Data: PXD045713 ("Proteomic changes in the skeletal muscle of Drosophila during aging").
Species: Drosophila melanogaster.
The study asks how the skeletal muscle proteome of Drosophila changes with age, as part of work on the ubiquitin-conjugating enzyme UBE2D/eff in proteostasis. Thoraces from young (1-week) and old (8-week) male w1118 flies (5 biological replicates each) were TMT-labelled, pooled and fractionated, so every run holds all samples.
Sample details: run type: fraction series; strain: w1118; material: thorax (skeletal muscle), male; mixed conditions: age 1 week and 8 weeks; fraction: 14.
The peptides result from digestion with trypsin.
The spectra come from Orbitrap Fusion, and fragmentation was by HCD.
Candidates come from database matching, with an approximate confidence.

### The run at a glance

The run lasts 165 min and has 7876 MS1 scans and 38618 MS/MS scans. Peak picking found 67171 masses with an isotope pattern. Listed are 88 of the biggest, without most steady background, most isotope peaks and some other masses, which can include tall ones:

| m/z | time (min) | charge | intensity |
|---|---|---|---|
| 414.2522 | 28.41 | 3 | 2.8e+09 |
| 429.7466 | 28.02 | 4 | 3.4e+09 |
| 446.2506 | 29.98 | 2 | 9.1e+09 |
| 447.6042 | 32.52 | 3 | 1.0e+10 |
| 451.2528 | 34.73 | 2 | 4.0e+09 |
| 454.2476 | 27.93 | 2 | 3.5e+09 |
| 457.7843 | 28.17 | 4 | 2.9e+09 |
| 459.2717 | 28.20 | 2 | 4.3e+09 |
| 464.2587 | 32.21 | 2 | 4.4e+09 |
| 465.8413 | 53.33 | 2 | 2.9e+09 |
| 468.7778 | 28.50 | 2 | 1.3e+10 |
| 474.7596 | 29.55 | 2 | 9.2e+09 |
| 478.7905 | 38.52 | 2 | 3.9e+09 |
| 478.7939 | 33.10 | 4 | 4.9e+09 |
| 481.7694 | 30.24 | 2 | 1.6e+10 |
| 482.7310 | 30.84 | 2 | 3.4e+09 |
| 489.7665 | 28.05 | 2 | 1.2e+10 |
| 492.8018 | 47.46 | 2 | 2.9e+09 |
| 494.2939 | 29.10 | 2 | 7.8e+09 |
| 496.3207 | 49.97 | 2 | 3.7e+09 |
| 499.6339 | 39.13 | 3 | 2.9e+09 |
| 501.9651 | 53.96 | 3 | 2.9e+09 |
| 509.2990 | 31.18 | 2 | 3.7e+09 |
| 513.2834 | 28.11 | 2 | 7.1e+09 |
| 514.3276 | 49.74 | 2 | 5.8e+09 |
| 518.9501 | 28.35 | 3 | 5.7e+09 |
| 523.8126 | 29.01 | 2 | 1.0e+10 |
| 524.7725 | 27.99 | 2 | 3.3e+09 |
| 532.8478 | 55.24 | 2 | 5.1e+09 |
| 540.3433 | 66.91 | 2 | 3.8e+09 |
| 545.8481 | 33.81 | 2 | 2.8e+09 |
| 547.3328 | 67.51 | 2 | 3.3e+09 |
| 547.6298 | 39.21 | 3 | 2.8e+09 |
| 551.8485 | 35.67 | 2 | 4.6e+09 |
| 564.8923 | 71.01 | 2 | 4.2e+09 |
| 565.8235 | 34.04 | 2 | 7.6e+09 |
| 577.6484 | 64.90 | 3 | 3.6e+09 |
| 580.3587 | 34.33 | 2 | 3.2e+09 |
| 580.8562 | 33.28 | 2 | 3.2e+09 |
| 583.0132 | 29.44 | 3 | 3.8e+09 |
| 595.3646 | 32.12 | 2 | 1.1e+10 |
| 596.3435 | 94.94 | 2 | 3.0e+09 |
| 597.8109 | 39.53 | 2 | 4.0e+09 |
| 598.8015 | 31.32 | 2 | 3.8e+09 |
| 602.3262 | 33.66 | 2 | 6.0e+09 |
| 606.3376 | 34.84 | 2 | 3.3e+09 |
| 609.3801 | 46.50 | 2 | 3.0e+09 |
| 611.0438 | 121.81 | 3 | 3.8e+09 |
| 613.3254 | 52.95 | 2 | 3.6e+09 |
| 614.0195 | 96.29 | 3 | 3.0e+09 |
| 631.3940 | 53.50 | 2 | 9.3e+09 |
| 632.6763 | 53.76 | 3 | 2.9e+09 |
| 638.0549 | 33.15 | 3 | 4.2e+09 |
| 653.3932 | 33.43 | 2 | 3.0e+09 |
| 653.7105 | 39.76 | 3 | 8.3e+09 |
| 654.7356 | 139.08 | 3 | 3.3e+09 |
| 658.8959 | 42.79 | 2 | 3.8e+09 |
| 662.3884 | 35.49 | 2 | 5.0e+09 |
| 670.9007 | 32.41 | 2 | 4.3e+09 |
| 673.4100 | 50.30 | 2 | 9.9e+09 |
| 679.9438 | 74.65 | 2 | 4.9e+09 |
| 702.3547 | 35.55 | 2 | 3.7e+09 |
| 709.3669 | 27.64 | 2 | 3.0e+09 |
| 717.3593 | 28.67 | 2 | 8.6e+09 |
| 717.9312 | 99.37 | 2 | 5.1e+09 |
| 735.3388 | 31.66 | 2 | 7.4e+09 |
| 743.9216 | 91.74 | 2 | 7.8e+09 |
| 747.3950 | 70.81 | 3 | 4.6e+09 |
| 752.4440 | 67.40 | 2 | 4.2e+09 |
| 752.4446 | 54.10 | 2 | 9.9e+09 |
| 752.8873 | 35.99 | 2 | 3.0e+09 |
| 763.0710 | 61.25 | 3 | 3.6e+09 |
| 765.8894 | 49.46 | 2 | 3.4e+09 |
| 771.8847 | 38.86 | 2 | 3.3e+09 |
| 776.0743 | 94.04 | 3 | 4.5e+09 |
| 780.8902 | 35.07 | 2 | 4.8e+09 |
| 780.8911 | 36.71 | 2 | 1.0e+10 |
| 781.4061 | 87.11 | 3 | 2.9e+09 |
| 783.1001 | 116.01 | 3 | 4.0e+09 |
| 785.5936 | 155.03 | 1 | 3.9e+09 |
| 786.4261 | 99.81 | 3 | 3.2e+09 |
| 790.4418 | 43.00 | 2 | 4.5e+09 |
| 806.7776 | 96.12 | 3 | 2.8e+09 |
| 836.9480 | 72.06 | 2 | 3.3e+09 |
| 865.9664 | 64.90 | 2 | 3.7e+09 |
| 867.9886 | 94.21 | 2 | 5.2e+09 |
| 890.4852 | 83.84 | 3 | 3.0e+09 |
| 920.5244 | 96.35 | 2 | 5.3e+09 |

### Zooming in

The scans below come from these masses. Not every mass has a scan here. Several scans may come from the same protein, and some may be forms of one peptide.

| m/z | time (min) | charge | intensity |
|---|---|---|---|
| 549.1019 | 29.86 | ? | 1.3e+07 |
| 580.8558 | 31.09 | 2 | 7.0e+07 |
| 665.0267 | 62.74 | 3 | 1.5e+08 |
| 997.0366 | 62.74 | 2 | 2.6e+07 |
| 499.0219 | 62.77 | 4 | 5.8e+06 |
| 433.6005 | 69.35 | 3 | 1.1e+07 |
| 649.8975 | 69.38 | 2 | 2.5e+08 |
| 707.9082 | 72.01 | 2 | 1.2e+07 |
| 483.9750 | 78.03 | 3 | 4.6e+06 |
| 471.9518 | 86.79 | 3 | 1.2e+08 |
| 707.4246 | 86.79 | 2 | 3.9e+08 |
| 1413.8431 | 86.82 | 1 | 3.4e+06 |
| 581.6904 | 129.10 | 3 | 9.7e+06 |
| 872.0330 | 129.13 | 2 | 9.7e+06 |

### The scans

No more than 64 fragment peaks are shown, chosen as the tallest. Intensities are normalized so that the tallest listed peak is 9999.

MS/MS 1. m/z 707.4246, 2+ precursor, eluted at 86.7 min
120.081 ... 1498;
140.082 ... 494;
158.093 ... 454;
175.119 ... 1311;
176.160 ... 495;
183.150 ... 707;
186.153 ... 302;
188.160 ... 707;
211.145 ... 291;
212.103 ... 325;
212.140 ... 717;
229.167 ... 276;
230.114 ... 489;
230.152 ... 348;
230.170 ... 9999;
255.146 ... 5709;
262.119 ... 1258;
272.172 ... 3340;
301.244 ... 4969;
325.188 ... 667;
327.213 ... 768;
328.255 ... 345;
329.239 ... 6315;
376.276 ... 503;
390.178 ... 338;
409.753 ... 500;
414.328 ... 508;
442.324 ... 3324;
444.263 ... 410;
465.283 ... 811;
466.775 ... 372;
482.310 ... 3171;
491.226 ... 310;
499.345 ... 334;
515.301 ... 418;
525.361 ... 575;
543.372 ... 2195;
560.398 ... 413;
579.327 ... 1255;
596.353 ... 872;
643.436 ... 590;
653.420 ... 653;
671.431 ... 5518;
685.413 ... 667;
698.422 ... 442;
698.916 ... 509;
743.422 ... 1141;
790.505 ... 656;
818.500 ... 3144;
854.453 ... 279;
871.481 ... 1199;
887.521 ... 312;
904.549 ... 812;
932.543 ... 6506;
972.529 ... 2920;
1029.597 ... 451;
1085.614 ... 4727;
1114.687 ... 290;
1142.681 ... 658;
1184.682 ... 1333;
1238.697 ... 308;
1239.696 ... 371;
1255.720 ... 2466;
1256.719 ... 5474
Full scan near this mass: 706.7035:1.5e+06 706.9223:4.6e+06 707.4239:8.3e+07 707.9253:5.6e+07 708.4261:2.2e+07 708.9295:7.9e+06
Interpretation: (tmt)-VLTQFNPLPR (prob. 99%)
Protein: Inositol-1-monophosphatase (Dmel\CG9391, Q7KTW5)
Fragment annotation: 120.081 -> immonium F, 158.093 -> y1-NH3, 175.119 -> y1, 183.150 -> internal PL-CO, 211.145 -> internal PL, 212.103 -> internal NP, 230.114 -> internal TQ, 230.170 -> whole tag, 255.146 -> y2-NH3, 262.119 -> internal FN, 272.172 -> y2, 301.244 -> a1, 325.188 -> internal NPL, 329.239 -> b1, 390.178 -> internal QFN, 414.328 -> a2, 442.324 -> b2, 465.283 -> y4-NH3, 482.310 -> y4, 491.226 -> internal TQFN, 525.361 -> b3-H2O, 543.372 -> b3, 579.327 -> y5-NH3, 596.353 -> y5, 643.436 -> a4, 653.420 -> b4-H2O, 671.431 -> b4, 698.422 -> precursor-H2O(2+), 698.916 -> precursor-NH3(2+), 743.422 -> y6, 790.505 -> a5, 818.500 -> b5, 854.453 -> y7-NH3, 871.481 -> y7, 904.549 -> a6, 932.543 -> b6, 972.529 -> y8, 1029.597 -> b7, 1085.614 -> y9, 1114.687 -> a8, 1142.681 -> b8

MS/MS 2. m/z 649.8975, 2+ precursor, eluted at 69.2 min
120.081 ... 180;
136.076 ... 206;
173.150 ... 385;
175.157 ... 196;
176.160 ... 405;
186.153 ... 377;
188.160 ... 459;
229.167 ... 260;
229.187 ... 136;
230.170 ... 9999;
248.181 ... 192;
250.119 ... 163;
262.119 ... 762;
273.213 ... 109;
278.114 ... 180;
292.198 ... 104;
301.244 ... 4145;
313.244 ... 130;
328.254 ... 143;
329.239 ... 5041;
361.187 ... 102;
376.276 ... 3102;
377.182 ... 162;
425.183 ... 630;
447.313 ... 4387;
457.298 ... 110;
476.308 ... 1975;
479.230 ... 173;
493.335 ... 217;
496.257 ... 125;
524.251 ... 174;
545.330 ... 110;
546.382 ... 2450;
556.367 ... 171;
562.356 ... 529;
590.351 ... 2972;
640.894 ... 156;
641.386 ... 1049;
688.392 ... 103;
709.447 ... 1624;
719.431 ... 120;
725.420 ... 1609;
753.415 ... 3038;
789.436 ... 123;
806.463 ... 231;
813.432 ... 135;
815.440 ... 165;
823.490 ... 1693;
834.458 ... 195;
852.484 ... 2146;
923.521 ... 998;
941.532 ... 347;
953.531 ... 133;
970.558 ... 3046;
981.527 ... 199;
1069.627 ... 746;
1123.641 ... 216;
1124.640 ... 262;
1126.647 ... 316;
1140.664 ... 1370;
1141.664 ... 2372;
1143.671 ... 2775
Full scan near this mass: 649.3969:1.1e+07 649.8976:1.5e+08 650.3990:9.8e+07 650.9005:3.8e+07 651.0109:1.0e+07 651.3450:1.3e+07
Interpretation: (tmt)-VFNYVAK(tmt) (prob. 99%)
Protein: long-chain-fatty-acid--CoA ligase (Acsl, A0A0B4KFE4)
Fragment annotation: 120.081 -> immonium F, 136.076 -> immonium Y, 230.170 -> whole tag, 250.119 -> internal NY-CO, 262.119 -> internal FN, 278.114 -> internal NY, 301.244 -> a1, 329.239 -> b1, 376.276 -> y1, 377.182 -> internal NYV, 425.183 -> internal FNY, 447.313 -> y2, 476.308 -> b2, 524.251 -> internal FNYV, 546.382 -> y3, 562.356 -> a3, 590.351 -> b3, 640.894 -> precursor-H2O(2+), 641.386 -> precursor-NH3(2+), 709.447 -> y4, 725.420 -> a4, 753.415 -> b4, 806.463 -> y5-NH3, 823.490 -> y5, 852.484 -> b5, 923.521 -> b6, 953.531 -> y6-NH3, 970.558 -> y6

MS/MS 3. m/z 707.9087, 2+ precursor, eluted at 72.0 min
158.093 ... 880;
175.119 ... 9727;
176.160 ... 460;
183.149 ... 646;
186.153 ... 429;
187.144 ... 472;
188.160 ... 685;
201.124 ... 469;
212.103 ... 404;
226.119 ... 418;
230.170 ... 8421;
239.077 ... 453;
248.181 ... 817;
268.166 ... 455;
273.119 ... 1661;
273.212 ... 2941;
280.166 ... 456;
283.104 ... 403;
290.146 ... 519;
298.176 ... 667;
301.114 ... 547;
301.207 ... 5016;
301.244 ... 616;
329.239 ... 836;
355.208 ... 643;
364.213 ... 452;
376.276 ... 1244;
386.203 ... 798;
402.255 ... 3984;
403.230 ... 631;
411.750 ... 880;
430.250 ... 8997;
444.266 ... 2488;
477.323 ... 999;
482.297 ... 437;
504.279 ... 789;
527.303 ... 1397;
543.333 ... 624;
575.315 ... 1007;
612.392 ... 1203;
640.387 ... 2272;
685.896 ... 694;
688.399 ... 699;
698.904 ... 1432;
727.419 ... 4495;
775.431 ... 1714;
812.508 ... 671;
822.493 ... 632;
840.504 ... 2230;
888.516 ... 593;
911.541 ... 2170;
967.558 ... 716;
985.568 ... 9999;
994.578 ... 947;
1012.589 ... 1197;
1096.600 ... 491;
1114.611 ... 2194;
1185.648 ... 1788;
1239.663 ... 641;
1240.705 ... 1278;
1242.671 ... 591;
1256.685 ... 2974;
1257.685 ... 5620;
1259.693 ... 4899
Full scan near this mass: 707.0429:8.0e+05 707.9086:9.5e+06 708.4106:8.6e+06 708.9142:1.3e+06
Interpretation: (tmt)-AEPISLATLDR (prob. 99%)
Protein: Uncharacterized protein, isoform I (ORE-16, A0A0B4LF70)
Fragment annotation: 158.093 -> y1-NH3, 175.119 -> y1, 201.124 -> internal IS, 230.170 -> whole tag, 273.119 -> y2-NH3, 273.212 -> a1, 280.166 -> internal PIS-H2O, 290.146 -> y2, 298.176 -> internal PIS, 301.207 -> b1, 386.203 -> y3-NH3, 402.255 -> a2, 403.230 -> y3, 430.250 -> b2, 482.297 -> internal PISLA, 504.279 -> y4, 527.303 -> b3, 575.315 -> y5, 612.392 -> a4, 640.387 -> b4, 688.399 -> y6, 698.904 -> precursor-H2O(2+), 727.419 -> b5, 775.431 -> y7, 812.508 -> a6, 822.493 -> b6-H2O, 840.504 -> b6, 888.516 -> y8, 911.541 -> b7, 967.558 -> y9-H2O, 985.568 -> y9, 994.578 -> b8-H2O, 1012.589 -> b8, 1096.600 -> y10-H2O, 1114.611 -> y10, 1240.705 -> b10

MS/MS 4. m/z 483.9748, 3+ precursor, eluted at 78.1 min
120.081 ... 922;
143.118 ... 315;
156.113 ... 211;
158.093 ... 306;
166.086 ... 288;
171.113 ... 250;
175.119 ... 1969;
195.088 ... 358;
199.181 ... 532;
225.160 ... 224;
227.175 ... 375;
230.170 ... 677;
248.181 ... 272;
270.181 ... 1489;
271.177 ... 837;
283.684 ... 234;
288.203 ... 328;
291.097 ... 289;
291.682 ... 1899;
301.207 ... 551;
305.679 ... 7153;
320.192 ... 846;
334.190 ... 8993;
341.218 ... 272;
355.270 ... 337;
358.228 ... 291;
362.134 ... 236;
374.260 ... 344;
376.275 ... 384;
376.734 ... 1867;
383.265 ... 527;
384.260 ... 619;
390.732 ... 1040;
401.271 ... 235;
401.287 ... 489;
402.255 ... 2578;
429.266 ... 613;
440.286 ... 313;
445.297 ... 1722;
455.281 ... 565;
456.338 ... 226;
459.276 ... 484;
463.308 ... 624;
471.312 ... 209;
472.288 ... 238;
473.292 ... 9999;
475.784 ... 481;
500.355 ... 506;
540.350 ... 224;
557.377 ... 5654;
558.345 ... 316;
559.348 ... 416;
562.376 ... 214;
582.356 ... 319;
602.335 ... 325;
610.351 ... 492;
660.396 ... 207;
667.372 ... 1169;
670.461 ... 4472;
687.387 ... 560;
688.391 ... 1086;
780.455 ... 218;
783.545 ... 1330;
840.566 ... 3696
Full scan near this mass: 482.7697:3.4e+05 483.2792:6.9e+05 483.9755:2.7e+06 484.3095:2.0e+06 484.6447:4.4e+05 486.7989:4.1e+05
Interpretation: (tmt)-ATAHGLIGVLIR (prob. 99%)
Protein: Elongation factor Ts, mitochondrial (mEFTs, Q9VJC7)
Fragment annotation: 143.118 -> internal GL-CO, 158.093 -> y1-NH3, 171.113 -> internal GL, 175.119 -> y1, 195.088 -> internal HG, 199.181 -> internal LI-CO, 227.175 -> internal LI, 230.170 -> whole tag, 270.181 -> internal IGV, 271.177 -> y2-NH3, 288.203 -> y2, 301.207 -> b1, 305.679 -> b4(2+), 334.190 -> b5(2+), 341.218 -> internal GLIG, 374.260 -> a2, 383.265 -> internal LIGV, 384.260 -> y3-NH3, 390.732 -> b6(2+), 401.287 -> y3, 402.255 -> b2, 445.297 -> a3, 455.281 -> b3-H2O, 473.292 -> b3, 475.784 -> b8(2+), 500.355 -> y4, 540.350 -> y5-NH3, 557.377 -> y5, 582.356 -> a4, 610.351 -> b4, 667.372 -> b5, 670.461 -> y6, 780.455 -> b6, 783.545 -> y7, 840.566 -> y8

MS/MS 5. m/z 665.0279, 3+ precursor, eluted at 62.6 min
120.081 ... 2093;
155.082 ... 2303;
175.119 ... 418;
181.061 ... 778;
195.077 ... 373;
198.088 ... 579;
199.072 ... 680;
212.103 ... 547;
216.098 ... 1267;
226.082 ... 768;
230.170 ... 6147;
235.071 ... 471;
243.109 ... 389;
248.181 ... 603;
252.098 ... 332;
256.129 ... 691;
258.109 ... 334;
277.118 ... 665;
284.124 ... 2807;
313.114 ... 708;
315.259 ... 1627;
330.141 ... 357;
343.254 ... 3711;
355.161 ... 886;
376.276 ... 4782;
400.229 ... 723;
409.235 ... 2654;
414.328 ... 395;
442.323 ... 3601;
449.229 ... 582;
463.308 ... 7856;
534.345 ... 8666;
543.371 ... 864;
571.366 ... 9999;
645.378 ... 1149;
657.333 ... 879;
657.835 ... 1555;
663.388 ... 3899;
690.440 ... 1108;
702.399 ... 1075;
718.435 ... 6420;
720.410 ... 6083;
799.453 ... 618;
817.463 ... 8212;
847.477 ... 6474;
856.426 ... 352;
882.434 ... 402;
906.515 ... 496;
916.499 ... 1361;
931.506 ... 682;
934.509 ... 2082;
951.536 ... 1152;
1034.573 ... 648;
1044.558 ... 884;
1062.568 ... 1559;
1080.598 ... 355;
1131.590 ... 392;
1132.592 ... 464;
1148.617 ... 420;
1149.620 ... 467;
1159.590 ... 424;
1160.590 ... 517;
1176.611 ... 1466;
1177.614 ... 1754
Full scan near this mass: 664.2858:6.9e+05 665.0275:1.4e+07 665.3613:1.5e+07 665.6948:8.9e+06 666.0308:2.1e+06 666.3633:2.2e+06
Interpretation: (tmt)-IVEFESQNPGEASK(tmt) (prob. 99%)
Protein: Tripeptidyl-peptidase 2 (TppII, Q9V6K1)
Fragment annotation: 120.081 -> immonium F, 155.082 -> internal PG, 198.088 -> internal SQ-H2O, 212.103 -> internal NP, 216.098 -> internal SQ, 230.170 -> whole tag, 243.109 -> internal QN, 258.109 -> internal GEA, 277.118 -> internal EF, 284.124 -> internal PGE, 315.259 -> a1, 330.141 -> internal SQN, 343.254 -> b1, 355.161 -> internal PGEA, 376.276 -> y1, 400.229 -> y6-H2O(2+), 409.235 -> y6(2+), 414.328 -> a2, 442.323 -> b2, 463.308 -> y2, 534.345 -> y3, 543.371 -> a3, 571.366 -> b3, 645.378 -> y4-H2O, 663.388 -> y4, 690.440 -> a4, 702.399 -> y5-H2O, 718.435 -> b4, 720.410 -> y5, 799.453 -> y6-H2O, 817.463 -> y6, 847.477 -> b5, 906.515 -> a6, 916.499 -> b6-H2O, 931.506 -> y7, 934.509 -> b6, 1034.573 -> a7, 1044.558 -> b7-H2O, 1062.568 -> b7, 1148.617 -> a8, 1149.620 -> a8 13C, 1159.590 -> b8-NH3, 1160.590 -> b8-NH3 13C, 1176.611 -> b8, 1177.614 -> b8 13C

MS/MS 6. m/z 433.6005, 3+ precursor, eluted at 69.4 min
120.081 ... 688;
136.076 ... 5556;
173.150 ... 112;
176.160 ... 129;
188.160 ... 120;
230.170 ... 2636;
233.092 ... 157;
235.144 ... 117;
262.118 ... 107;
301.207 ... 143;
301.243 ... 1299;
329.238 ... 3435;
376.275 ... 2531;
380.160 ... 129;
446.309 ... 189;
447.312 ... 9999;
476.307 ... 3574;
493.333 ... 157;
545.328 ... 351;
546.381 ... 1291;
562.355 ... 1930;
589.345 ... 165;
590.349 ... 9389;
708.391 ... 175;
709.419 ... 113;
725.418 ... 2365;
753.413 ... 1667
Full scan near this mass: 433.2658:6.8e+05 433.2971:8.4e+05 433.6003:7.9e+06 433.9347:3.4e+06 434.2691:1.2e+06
Same neutral mass as scan 2, in a different charge state and at about the same time. The peaks in common include scan 2's b1, b2, b3, b4, y1, y2 and y3.
Interpretation: (tmt)-VFNYVAK(tmt) (prob. 99%)
Protein: long-chain-fatty-acid--CoA ligase (Acsl, A0A0B4KFE4)
Fragment annotation: 120.081 -> immonium F, 136.076 -> immonium Y, 230.170 -> whole tag, 262.118 -> internal FN, 301.243 -> a1, 329.238 -> b1, 376.275 -> y1, 447.312 -> y2, 476.307 -> b2, 546.381 -> y3, 562.355 -> a3, 590.349 -> b3, 725.418 -> a4, 753.413 -> b4

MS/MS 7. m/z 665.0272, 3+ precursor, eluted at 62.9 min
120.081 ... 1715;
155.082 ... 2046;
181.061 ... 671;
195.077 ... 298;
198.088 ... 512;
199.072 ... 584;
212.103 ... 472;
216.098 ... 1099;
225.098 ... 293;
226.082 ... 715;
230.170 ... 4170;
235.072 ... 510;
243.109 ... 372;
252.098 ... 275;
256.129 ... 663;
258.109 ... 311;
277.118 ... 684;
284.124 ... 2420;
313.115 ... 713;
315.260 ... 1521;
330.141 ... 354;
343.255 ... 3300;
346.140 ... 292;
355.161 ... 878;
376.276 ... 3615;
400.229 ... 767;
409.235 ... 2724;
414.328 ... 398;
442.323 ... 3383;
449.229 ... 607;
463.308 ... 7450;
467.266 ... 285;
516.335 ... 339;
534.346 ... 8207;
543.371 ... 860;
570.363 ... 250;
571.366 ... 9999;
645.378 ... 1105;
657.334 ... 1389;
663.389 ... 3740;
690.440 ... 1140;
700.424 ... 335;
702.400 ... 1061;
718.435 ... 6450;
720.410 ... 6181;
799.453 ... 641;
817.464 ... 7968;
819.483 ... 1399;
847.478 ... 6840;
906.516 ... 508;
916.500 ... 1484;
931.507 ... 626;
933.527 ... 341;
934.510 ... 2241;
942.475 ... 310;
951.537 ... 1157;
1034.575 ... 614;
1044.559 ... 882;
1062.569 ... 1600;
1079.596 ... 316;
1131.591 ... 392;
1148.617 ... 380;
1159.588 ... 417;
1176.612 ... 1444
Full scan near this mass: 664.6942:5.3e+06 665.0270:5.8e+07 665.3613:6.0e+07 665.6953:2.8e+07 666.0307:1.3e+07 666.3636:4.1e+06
The same precursor as scan 5 and at about the same time. Recurring here: scan 5's y1, y2, y3, y4, y5, y6, y6(2+) and y7.
Interpretation: (tmt)-IVEFESQNPGEASK(tmt) (prob. 99%)
Protein: Tripeptidyl-peptidase 2 (TppII, Q9V6K1)
Fragment annotation: 120.081 -> immonium F, 155.082 -> internal PG, 198.088 -> internal SQ-H2O, 212.103 -> internal NP, 216.098 -> internal SQ, 230.170 -> whole tag, 243.109 -> internal QN, 258.109 -> internal GEA, 277.118 -> internal EF, 284.124 -> internal PGE, 315.260 -> a1, 330.141 -> internal SQN, 343.255 -> b1, 355.161 -> internal PGEA, 376.276 -> y1, 400.229 -> y6-H2O(2+), 409.235 -> y6(2+), 414.328 -> a2, 442.323 -> b2, 463.308 -> y2, 516.335 -> y3-H2O, 534.346 -> y3, 543.371 -> a3, 571.366 -> b3, 645.378 -> y4-H2O, 663.389 -> y4, 690.440 -> a4, 700.424 -> b4-H2O, 702.400 -> y5-H2O, 718.435 -> b4, 720.410 -> y5, 799.453 -> y6-H2O, 817.464 -> y6, 819.483 -> a5, 847.478 -> b5, 906.516 -> a6, 916.500 -> b6-H2O, 931.507 -> y7, 934.510 -> b6, 1034.575 -> a7, 1044.559 -> b7-H2O, 1062.569 -> b7, 1148.617 -> a8, 1159.588 -> b8-NH3, 1176.612 -> b8

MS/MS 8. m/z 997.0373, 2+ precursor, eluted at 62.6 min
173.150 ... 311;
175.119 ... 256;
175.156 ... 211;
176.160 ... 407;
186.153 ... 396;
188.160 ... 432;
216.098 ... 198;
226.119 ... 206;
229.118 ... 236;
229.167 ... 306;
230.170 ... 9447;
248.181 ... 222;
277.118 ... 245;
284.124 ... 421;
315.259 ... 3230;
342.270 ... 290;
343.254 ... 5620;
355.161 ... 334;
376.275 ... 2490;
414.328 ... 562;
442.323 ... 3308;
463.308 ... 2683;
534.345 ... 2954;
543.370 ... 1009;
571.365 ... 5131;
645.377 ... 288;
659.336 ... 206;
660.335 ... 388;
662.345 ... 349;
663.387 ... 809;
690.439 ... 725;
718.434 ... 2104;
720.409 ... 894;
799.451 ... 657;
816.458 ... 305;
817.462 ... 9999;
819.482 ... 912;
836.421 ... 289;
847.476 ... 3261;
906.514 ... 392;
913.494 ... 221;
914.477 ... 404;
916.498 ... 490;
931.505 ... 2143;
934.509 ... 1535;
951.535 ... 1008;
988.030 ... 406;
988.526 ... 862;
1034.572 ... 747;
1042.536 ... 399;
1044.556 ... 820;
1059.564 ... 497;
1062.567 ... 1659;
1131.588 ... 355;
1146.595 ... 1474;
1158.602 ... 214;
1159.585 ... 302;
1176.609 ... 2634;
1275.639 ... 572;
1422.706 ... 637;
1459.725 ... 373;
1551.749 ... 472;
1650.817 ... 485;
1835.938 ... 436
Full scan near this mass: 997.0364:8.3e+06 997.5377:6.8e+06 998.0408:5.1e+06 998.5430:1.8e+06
The same neutral mass as scan 7, at another charge and at about the same time. The peaks in common include scan 7's b8, y1, y2, y3, y4, y5, y6 and y7.
Interpretation: (tmt)-IVEFESQNPGEASK(tmt) (prob. 99%)
Protein: Tripeptidyl-peptidase 2 (TppII, Q9V6K1)
Fragment annotation: 216.098 -> internal SQ, 229.118 -> internal VE, 230.170 -> whole tag, 277.118 -> internal EF, 284.124 -> internal PGE, 315.259 -> a1, 343.254 -> b1, 355.161 -> internal PGEA, 376.275 -> y1, 414.328 -> a2, 442.323 -> b2, 463.308 -> y2, 534.345 -> y3, 543.370 -> a3, 571.365 -> b3, 645.377 -> y4-H2O, 663.387 -> y4, 690.439 -> a4, 718.434 -> b4, 720.409 -> y5, 799.451 -> y6-H2O, 817.462 -> y6, 819.482 -> a5, 847.476 -> b5, 906.514 -> a6, 913.494 -> y7-H2O, 914.477 -> y7-NH3, 916.498 -> b6-H2O, 931.505 -> y7, 934.509 -> b6, 988.030 -> precursor-H2O(2+), 988.526 -> precursor-NH3(2+), 1034.572 -> a7, 1042.536 -> y8-NH3, 1044.556 -> b7-H2O, 1059.564 -> y8, 1062.567 -> b7, 1146.595 -> y9, 1158.602 -> b8-H2O, 1159.585 -> b8-NH3, 1176.609 -> b8, 1275.639 -> y10, 1422.706 -> y11, 1459.725 -> b11, 1551.749 -> y12, 1650.817 -> y13

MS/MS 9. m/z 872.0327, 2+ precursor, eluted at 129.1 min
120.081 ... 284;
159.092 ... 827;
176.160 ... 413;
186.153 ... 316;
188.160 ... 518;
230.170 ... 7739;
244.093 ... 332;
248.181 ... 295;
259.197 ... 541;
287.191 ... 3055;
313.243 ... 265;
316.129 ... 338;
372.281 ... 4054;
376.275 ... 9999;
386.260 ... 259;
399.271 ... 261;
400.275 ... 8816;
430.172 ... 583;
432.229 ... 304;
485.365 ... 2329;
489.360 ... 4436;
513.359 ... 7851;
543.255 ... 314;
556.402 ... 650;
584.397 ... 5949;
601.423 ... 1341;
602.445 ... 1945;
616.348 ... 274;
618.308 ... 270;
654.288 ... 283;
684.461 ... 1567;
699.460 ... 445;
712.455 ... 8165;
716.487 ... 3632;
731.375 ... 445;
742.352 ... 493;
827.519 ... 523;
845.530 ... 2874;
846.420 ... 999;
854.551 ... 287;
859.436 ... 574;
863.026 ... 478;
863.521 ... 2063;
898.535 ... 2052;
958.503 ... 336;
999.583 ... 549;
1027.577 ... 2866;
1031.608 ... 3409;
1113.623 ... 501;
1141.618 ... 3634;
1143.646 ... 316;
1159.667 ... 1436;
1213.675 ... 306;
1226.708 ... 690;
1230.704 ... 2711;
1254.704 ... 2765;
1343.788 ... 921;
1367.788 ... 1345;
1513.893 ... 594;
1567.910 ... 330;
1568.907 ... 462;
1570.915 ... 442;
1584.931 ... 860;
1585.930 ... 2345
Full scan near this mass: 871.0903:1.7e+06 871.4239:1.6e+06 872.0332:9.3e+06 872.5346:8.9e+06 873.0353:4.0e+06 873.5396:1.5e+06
Interpretation: (tmt)-GLIAQWENLIK(tmt) (prob. 99%)
Protein: Meduse (mdu, Q9VYM2)
Fragment annotation: 159.092 -> immonium W, 230.170 -> whole tag, 244.093 -> internal EN, 259.197 -> a1, 287.191 -> b1, 316.129 -> internal WE, 372.281 -> a2, 376.275 -> y1, 400.275 -> b2, 430.172 -> internal WEN, 485.365 -> a3, 489.360 -> y2, 513.359 -> b3, 543.255 -> internal WENL, 556.402 -> a4, 584.397 -> b4, 602.445 -> y3, 684.461 -> a5, 699.460 -> y4-NH3, 712.455 -> b5, 716.487 -> y4, 827.519 -> y5-H2O, 845.530 -> y5, 863.026 -> precursor-H2O(2+), 863.521 -> precursor-NH3(2+), 898.535 -> b6, 999.583 -> a7, 1027.577 -> b7, 1031.608 -> y6, 1113.623 -> a8, 1141.618 -> b8, 1159.667 -> y7, 1213.675 -> y8-NH3, 1226.708 -> a9, 1230.704 -> y8, 1254.704 -> b9, 1343.788 -> y9, 1367.788 -> b10

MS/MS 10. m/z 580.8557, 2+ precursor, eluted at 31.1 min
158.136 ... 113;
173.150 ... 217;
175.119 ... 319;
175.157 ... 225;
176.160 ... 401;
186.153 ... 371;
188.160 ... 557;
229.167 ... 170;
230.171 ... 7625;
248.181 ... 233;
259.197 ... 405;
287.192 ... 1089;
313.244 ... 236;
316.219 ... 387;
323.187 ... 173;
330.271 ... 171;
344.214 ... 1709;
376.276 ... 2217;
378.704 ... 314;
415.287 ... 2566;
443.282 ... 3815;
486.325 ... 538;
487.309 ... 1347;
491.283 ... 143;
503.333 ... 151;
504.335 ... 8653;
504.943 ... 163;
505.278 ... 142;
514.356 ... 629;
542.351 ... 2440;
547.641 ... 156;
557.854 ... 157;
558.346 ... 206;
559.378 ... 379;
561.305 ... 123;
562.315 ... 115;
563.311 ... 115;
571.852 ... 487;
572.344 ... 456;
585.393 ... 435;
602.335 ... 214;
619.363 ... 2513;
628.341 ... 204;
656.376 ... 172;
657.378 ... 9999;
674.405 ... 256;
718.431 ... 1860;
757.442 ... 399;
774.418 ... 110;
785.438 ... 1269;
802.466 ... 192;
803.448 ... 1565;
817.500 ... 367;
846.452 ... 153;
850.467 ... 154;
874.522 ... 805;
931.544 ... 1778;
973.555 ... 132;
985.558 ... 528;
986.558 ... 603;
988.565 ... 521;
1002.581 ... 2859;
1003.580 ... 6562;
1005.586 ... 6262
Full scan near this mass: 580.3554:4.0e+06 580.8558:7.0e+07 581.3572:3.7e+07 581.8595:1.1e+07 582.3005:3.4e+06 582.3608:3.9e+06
Interpretation: (tmt)-GGVVDQK(tmt) (prob. 99%)
Protein: Glyoxylate reductase/hydroxypyruvate reductase (CG1236, Q8MR05)
Fragment annotation: 230.171 -> whole tag, 259.197 -> a1, 287.192 -> b1, 316.219 -> a2, 344.214 -> b2, 376.276 -> y1, 415.287 -> a3, 443.282 -> b3, 486.325 -> y2-H2O, 487.309 -> y2-NH3, 504.335 -> y2, 514.356 -> a4, 542.351 -> b4, 571.852 -> precursor-H2O(2+), 572.344 -> precursor-NH3(2+), 602.335 -> y3-NH3, 619.363 -> y3, 657.378 -> b5, 718.431 -> y4, 757.442 -> a6, 785.438 -> b6, 817.500 -> y5, 874.522 -> y6

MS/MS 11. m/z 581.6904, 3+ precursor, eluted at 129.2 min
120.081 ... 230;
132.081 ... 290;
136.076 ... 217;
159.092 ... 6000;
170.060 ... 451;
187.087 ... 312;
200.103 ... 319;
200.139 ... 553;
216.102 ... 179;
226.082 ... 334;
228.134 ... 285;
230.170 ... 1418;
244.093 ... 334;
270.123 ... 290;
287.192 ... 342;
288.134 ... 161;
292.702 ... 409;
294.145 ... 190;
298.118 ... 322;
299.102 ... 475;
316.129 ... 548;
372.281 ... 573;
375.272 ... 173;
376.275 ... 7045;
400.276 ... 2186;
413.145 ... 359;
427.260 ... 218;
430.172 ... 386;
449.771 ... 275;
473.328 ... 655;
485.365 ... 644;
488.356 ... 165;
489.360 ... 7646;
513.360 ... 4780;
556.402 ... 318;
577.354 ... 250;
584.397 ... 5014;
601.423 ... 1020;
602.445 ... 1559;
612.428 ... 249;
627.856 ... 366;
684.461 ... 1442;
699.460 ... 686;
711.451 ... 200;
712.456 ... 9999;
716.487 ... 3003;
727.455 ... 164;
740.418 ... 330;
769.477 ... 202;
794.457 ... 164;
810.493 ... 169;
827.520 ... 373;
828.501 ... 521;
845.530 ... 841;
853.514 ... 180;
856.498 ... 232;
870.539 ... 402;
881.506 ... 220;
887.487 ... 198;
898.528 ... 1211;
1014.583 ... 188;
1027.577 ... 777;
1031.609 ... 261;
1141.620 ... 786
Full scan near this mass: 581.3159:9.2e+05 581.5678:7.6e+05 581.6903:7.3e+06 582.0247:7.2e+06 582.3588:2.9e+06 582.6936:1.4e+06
Same neutral mass as scan 9, at another charge and at about the same time. Recurring here: scan 9's b7, b8, y1, y2, y3, y4, y5 and y6.
Interpretation: (tmt)-GLIAQWENLIK(tmt) (prob. 99%)
Protein: Meduse (mdu, Q9VYM2)
Fragment annotation: 159.092 -> immonium W, 200.103 -> internal AQ, 200.139 -> internal NL-CO, 226.082 -> internal EN-H2O, 228.134 -> internal NL, 230.170 -> whole tag, 244.093 -> internal EN, 287.192 -> b1, 288.134 -> internal WE-CO, 298.118 -> internal WE-H2O, 316.129 -> internal WE, 372.281 -> a2, 376.275 -> y1, 400.276 -> b2, 430.172 -> internal WEN, 485.365 -> a3, 489.360 -> y2, 513.360 -> b3, 556.402 -> a4, 584.397 -> b4, 602.445 -> y3, 684.461 -> a5, 699.460 -> y4-NH3, 712.456 -> b5, 716.487 -> y4, 827.520 -> y5-H2O, 828.501 -> y5-NH3, 845.530 -> y5, 870.539 -> a6, 881.506 -> b6-NH3, 898.528 -> b6, 1014.583 -> y6-NH3, 1027.577 -> b7, 1031.609 -> y6, 1141.620 -> b8

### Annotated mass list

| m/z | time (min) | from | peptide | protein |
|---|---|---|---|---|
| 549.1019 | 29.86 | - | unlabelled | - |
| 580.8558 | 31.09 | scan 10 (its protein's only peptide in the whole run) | (tmt)-GGVVDQK(tmt) | Glyoxylate reductase/hydroxypyruvate reductase (Q8MR05) (rests on one peptide) |
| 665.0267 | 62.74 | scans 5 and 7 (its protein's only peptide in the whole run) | (tmt)-IVEFESQNPGEASK(tmt) | TppII (rests on one peptide) |
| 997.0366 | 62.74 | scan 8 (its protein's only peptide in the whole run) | (tmt)-IVEFESQNPGEASK(tmt) | TppII (rests on one peptide) |
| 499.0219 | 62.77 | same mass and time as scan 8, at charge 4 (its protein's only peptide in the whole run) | (tmt)-IVEFESQNPGEASK(tmt) | TppII (rests on one peptide) |
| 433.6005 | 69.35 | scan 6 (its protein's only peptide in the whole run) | (tmt)-VFNYVAK(tmt) | Acsl (rests on one peptide) |
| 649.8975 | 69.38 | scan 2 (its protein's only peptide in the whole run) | (tmt)-VFNYVAK(tmt) | Acsl (rests on one peptide) |
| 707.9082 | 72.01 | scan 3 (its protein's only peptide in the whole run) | (tmt)-AEPISLATLDR | ORE-16 (rests on one peptide) |
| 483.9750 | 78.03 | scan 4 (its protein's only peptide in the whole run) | (tmt)-ATAHGLIGVLIR | mEFTs (rests on one peptide) |
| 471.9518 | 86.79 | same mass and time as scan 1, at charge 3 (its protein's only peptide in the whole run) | (tmt)-VLTQFNPLPR | Inositol-1-monophosphatase (Q7KTW5) (rests on one peptide) |
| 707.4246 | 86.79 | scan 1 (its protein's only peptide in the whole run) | (tmt)-VLTQFNPLPR | Inositol-1-monophosphatase (Q7KTW5) (rests on one peptide) |
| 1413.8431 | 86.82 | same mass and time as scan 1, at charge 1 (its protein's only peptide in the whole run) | (tmt)-VLTQFNPLPR | Inositol-1-monophosphatase (Q7KTW5) (rests on one peptide) |
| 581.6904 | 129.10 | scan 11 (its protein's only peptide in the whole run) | (tmt)-GLIAQWENLIK(tmt) | mdu (rests on one peptide) |
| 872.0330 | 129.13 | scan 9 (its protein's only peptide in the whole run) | (tmt)-GLIAQWENLIK(tmt) | mdu (rests on one peptide) |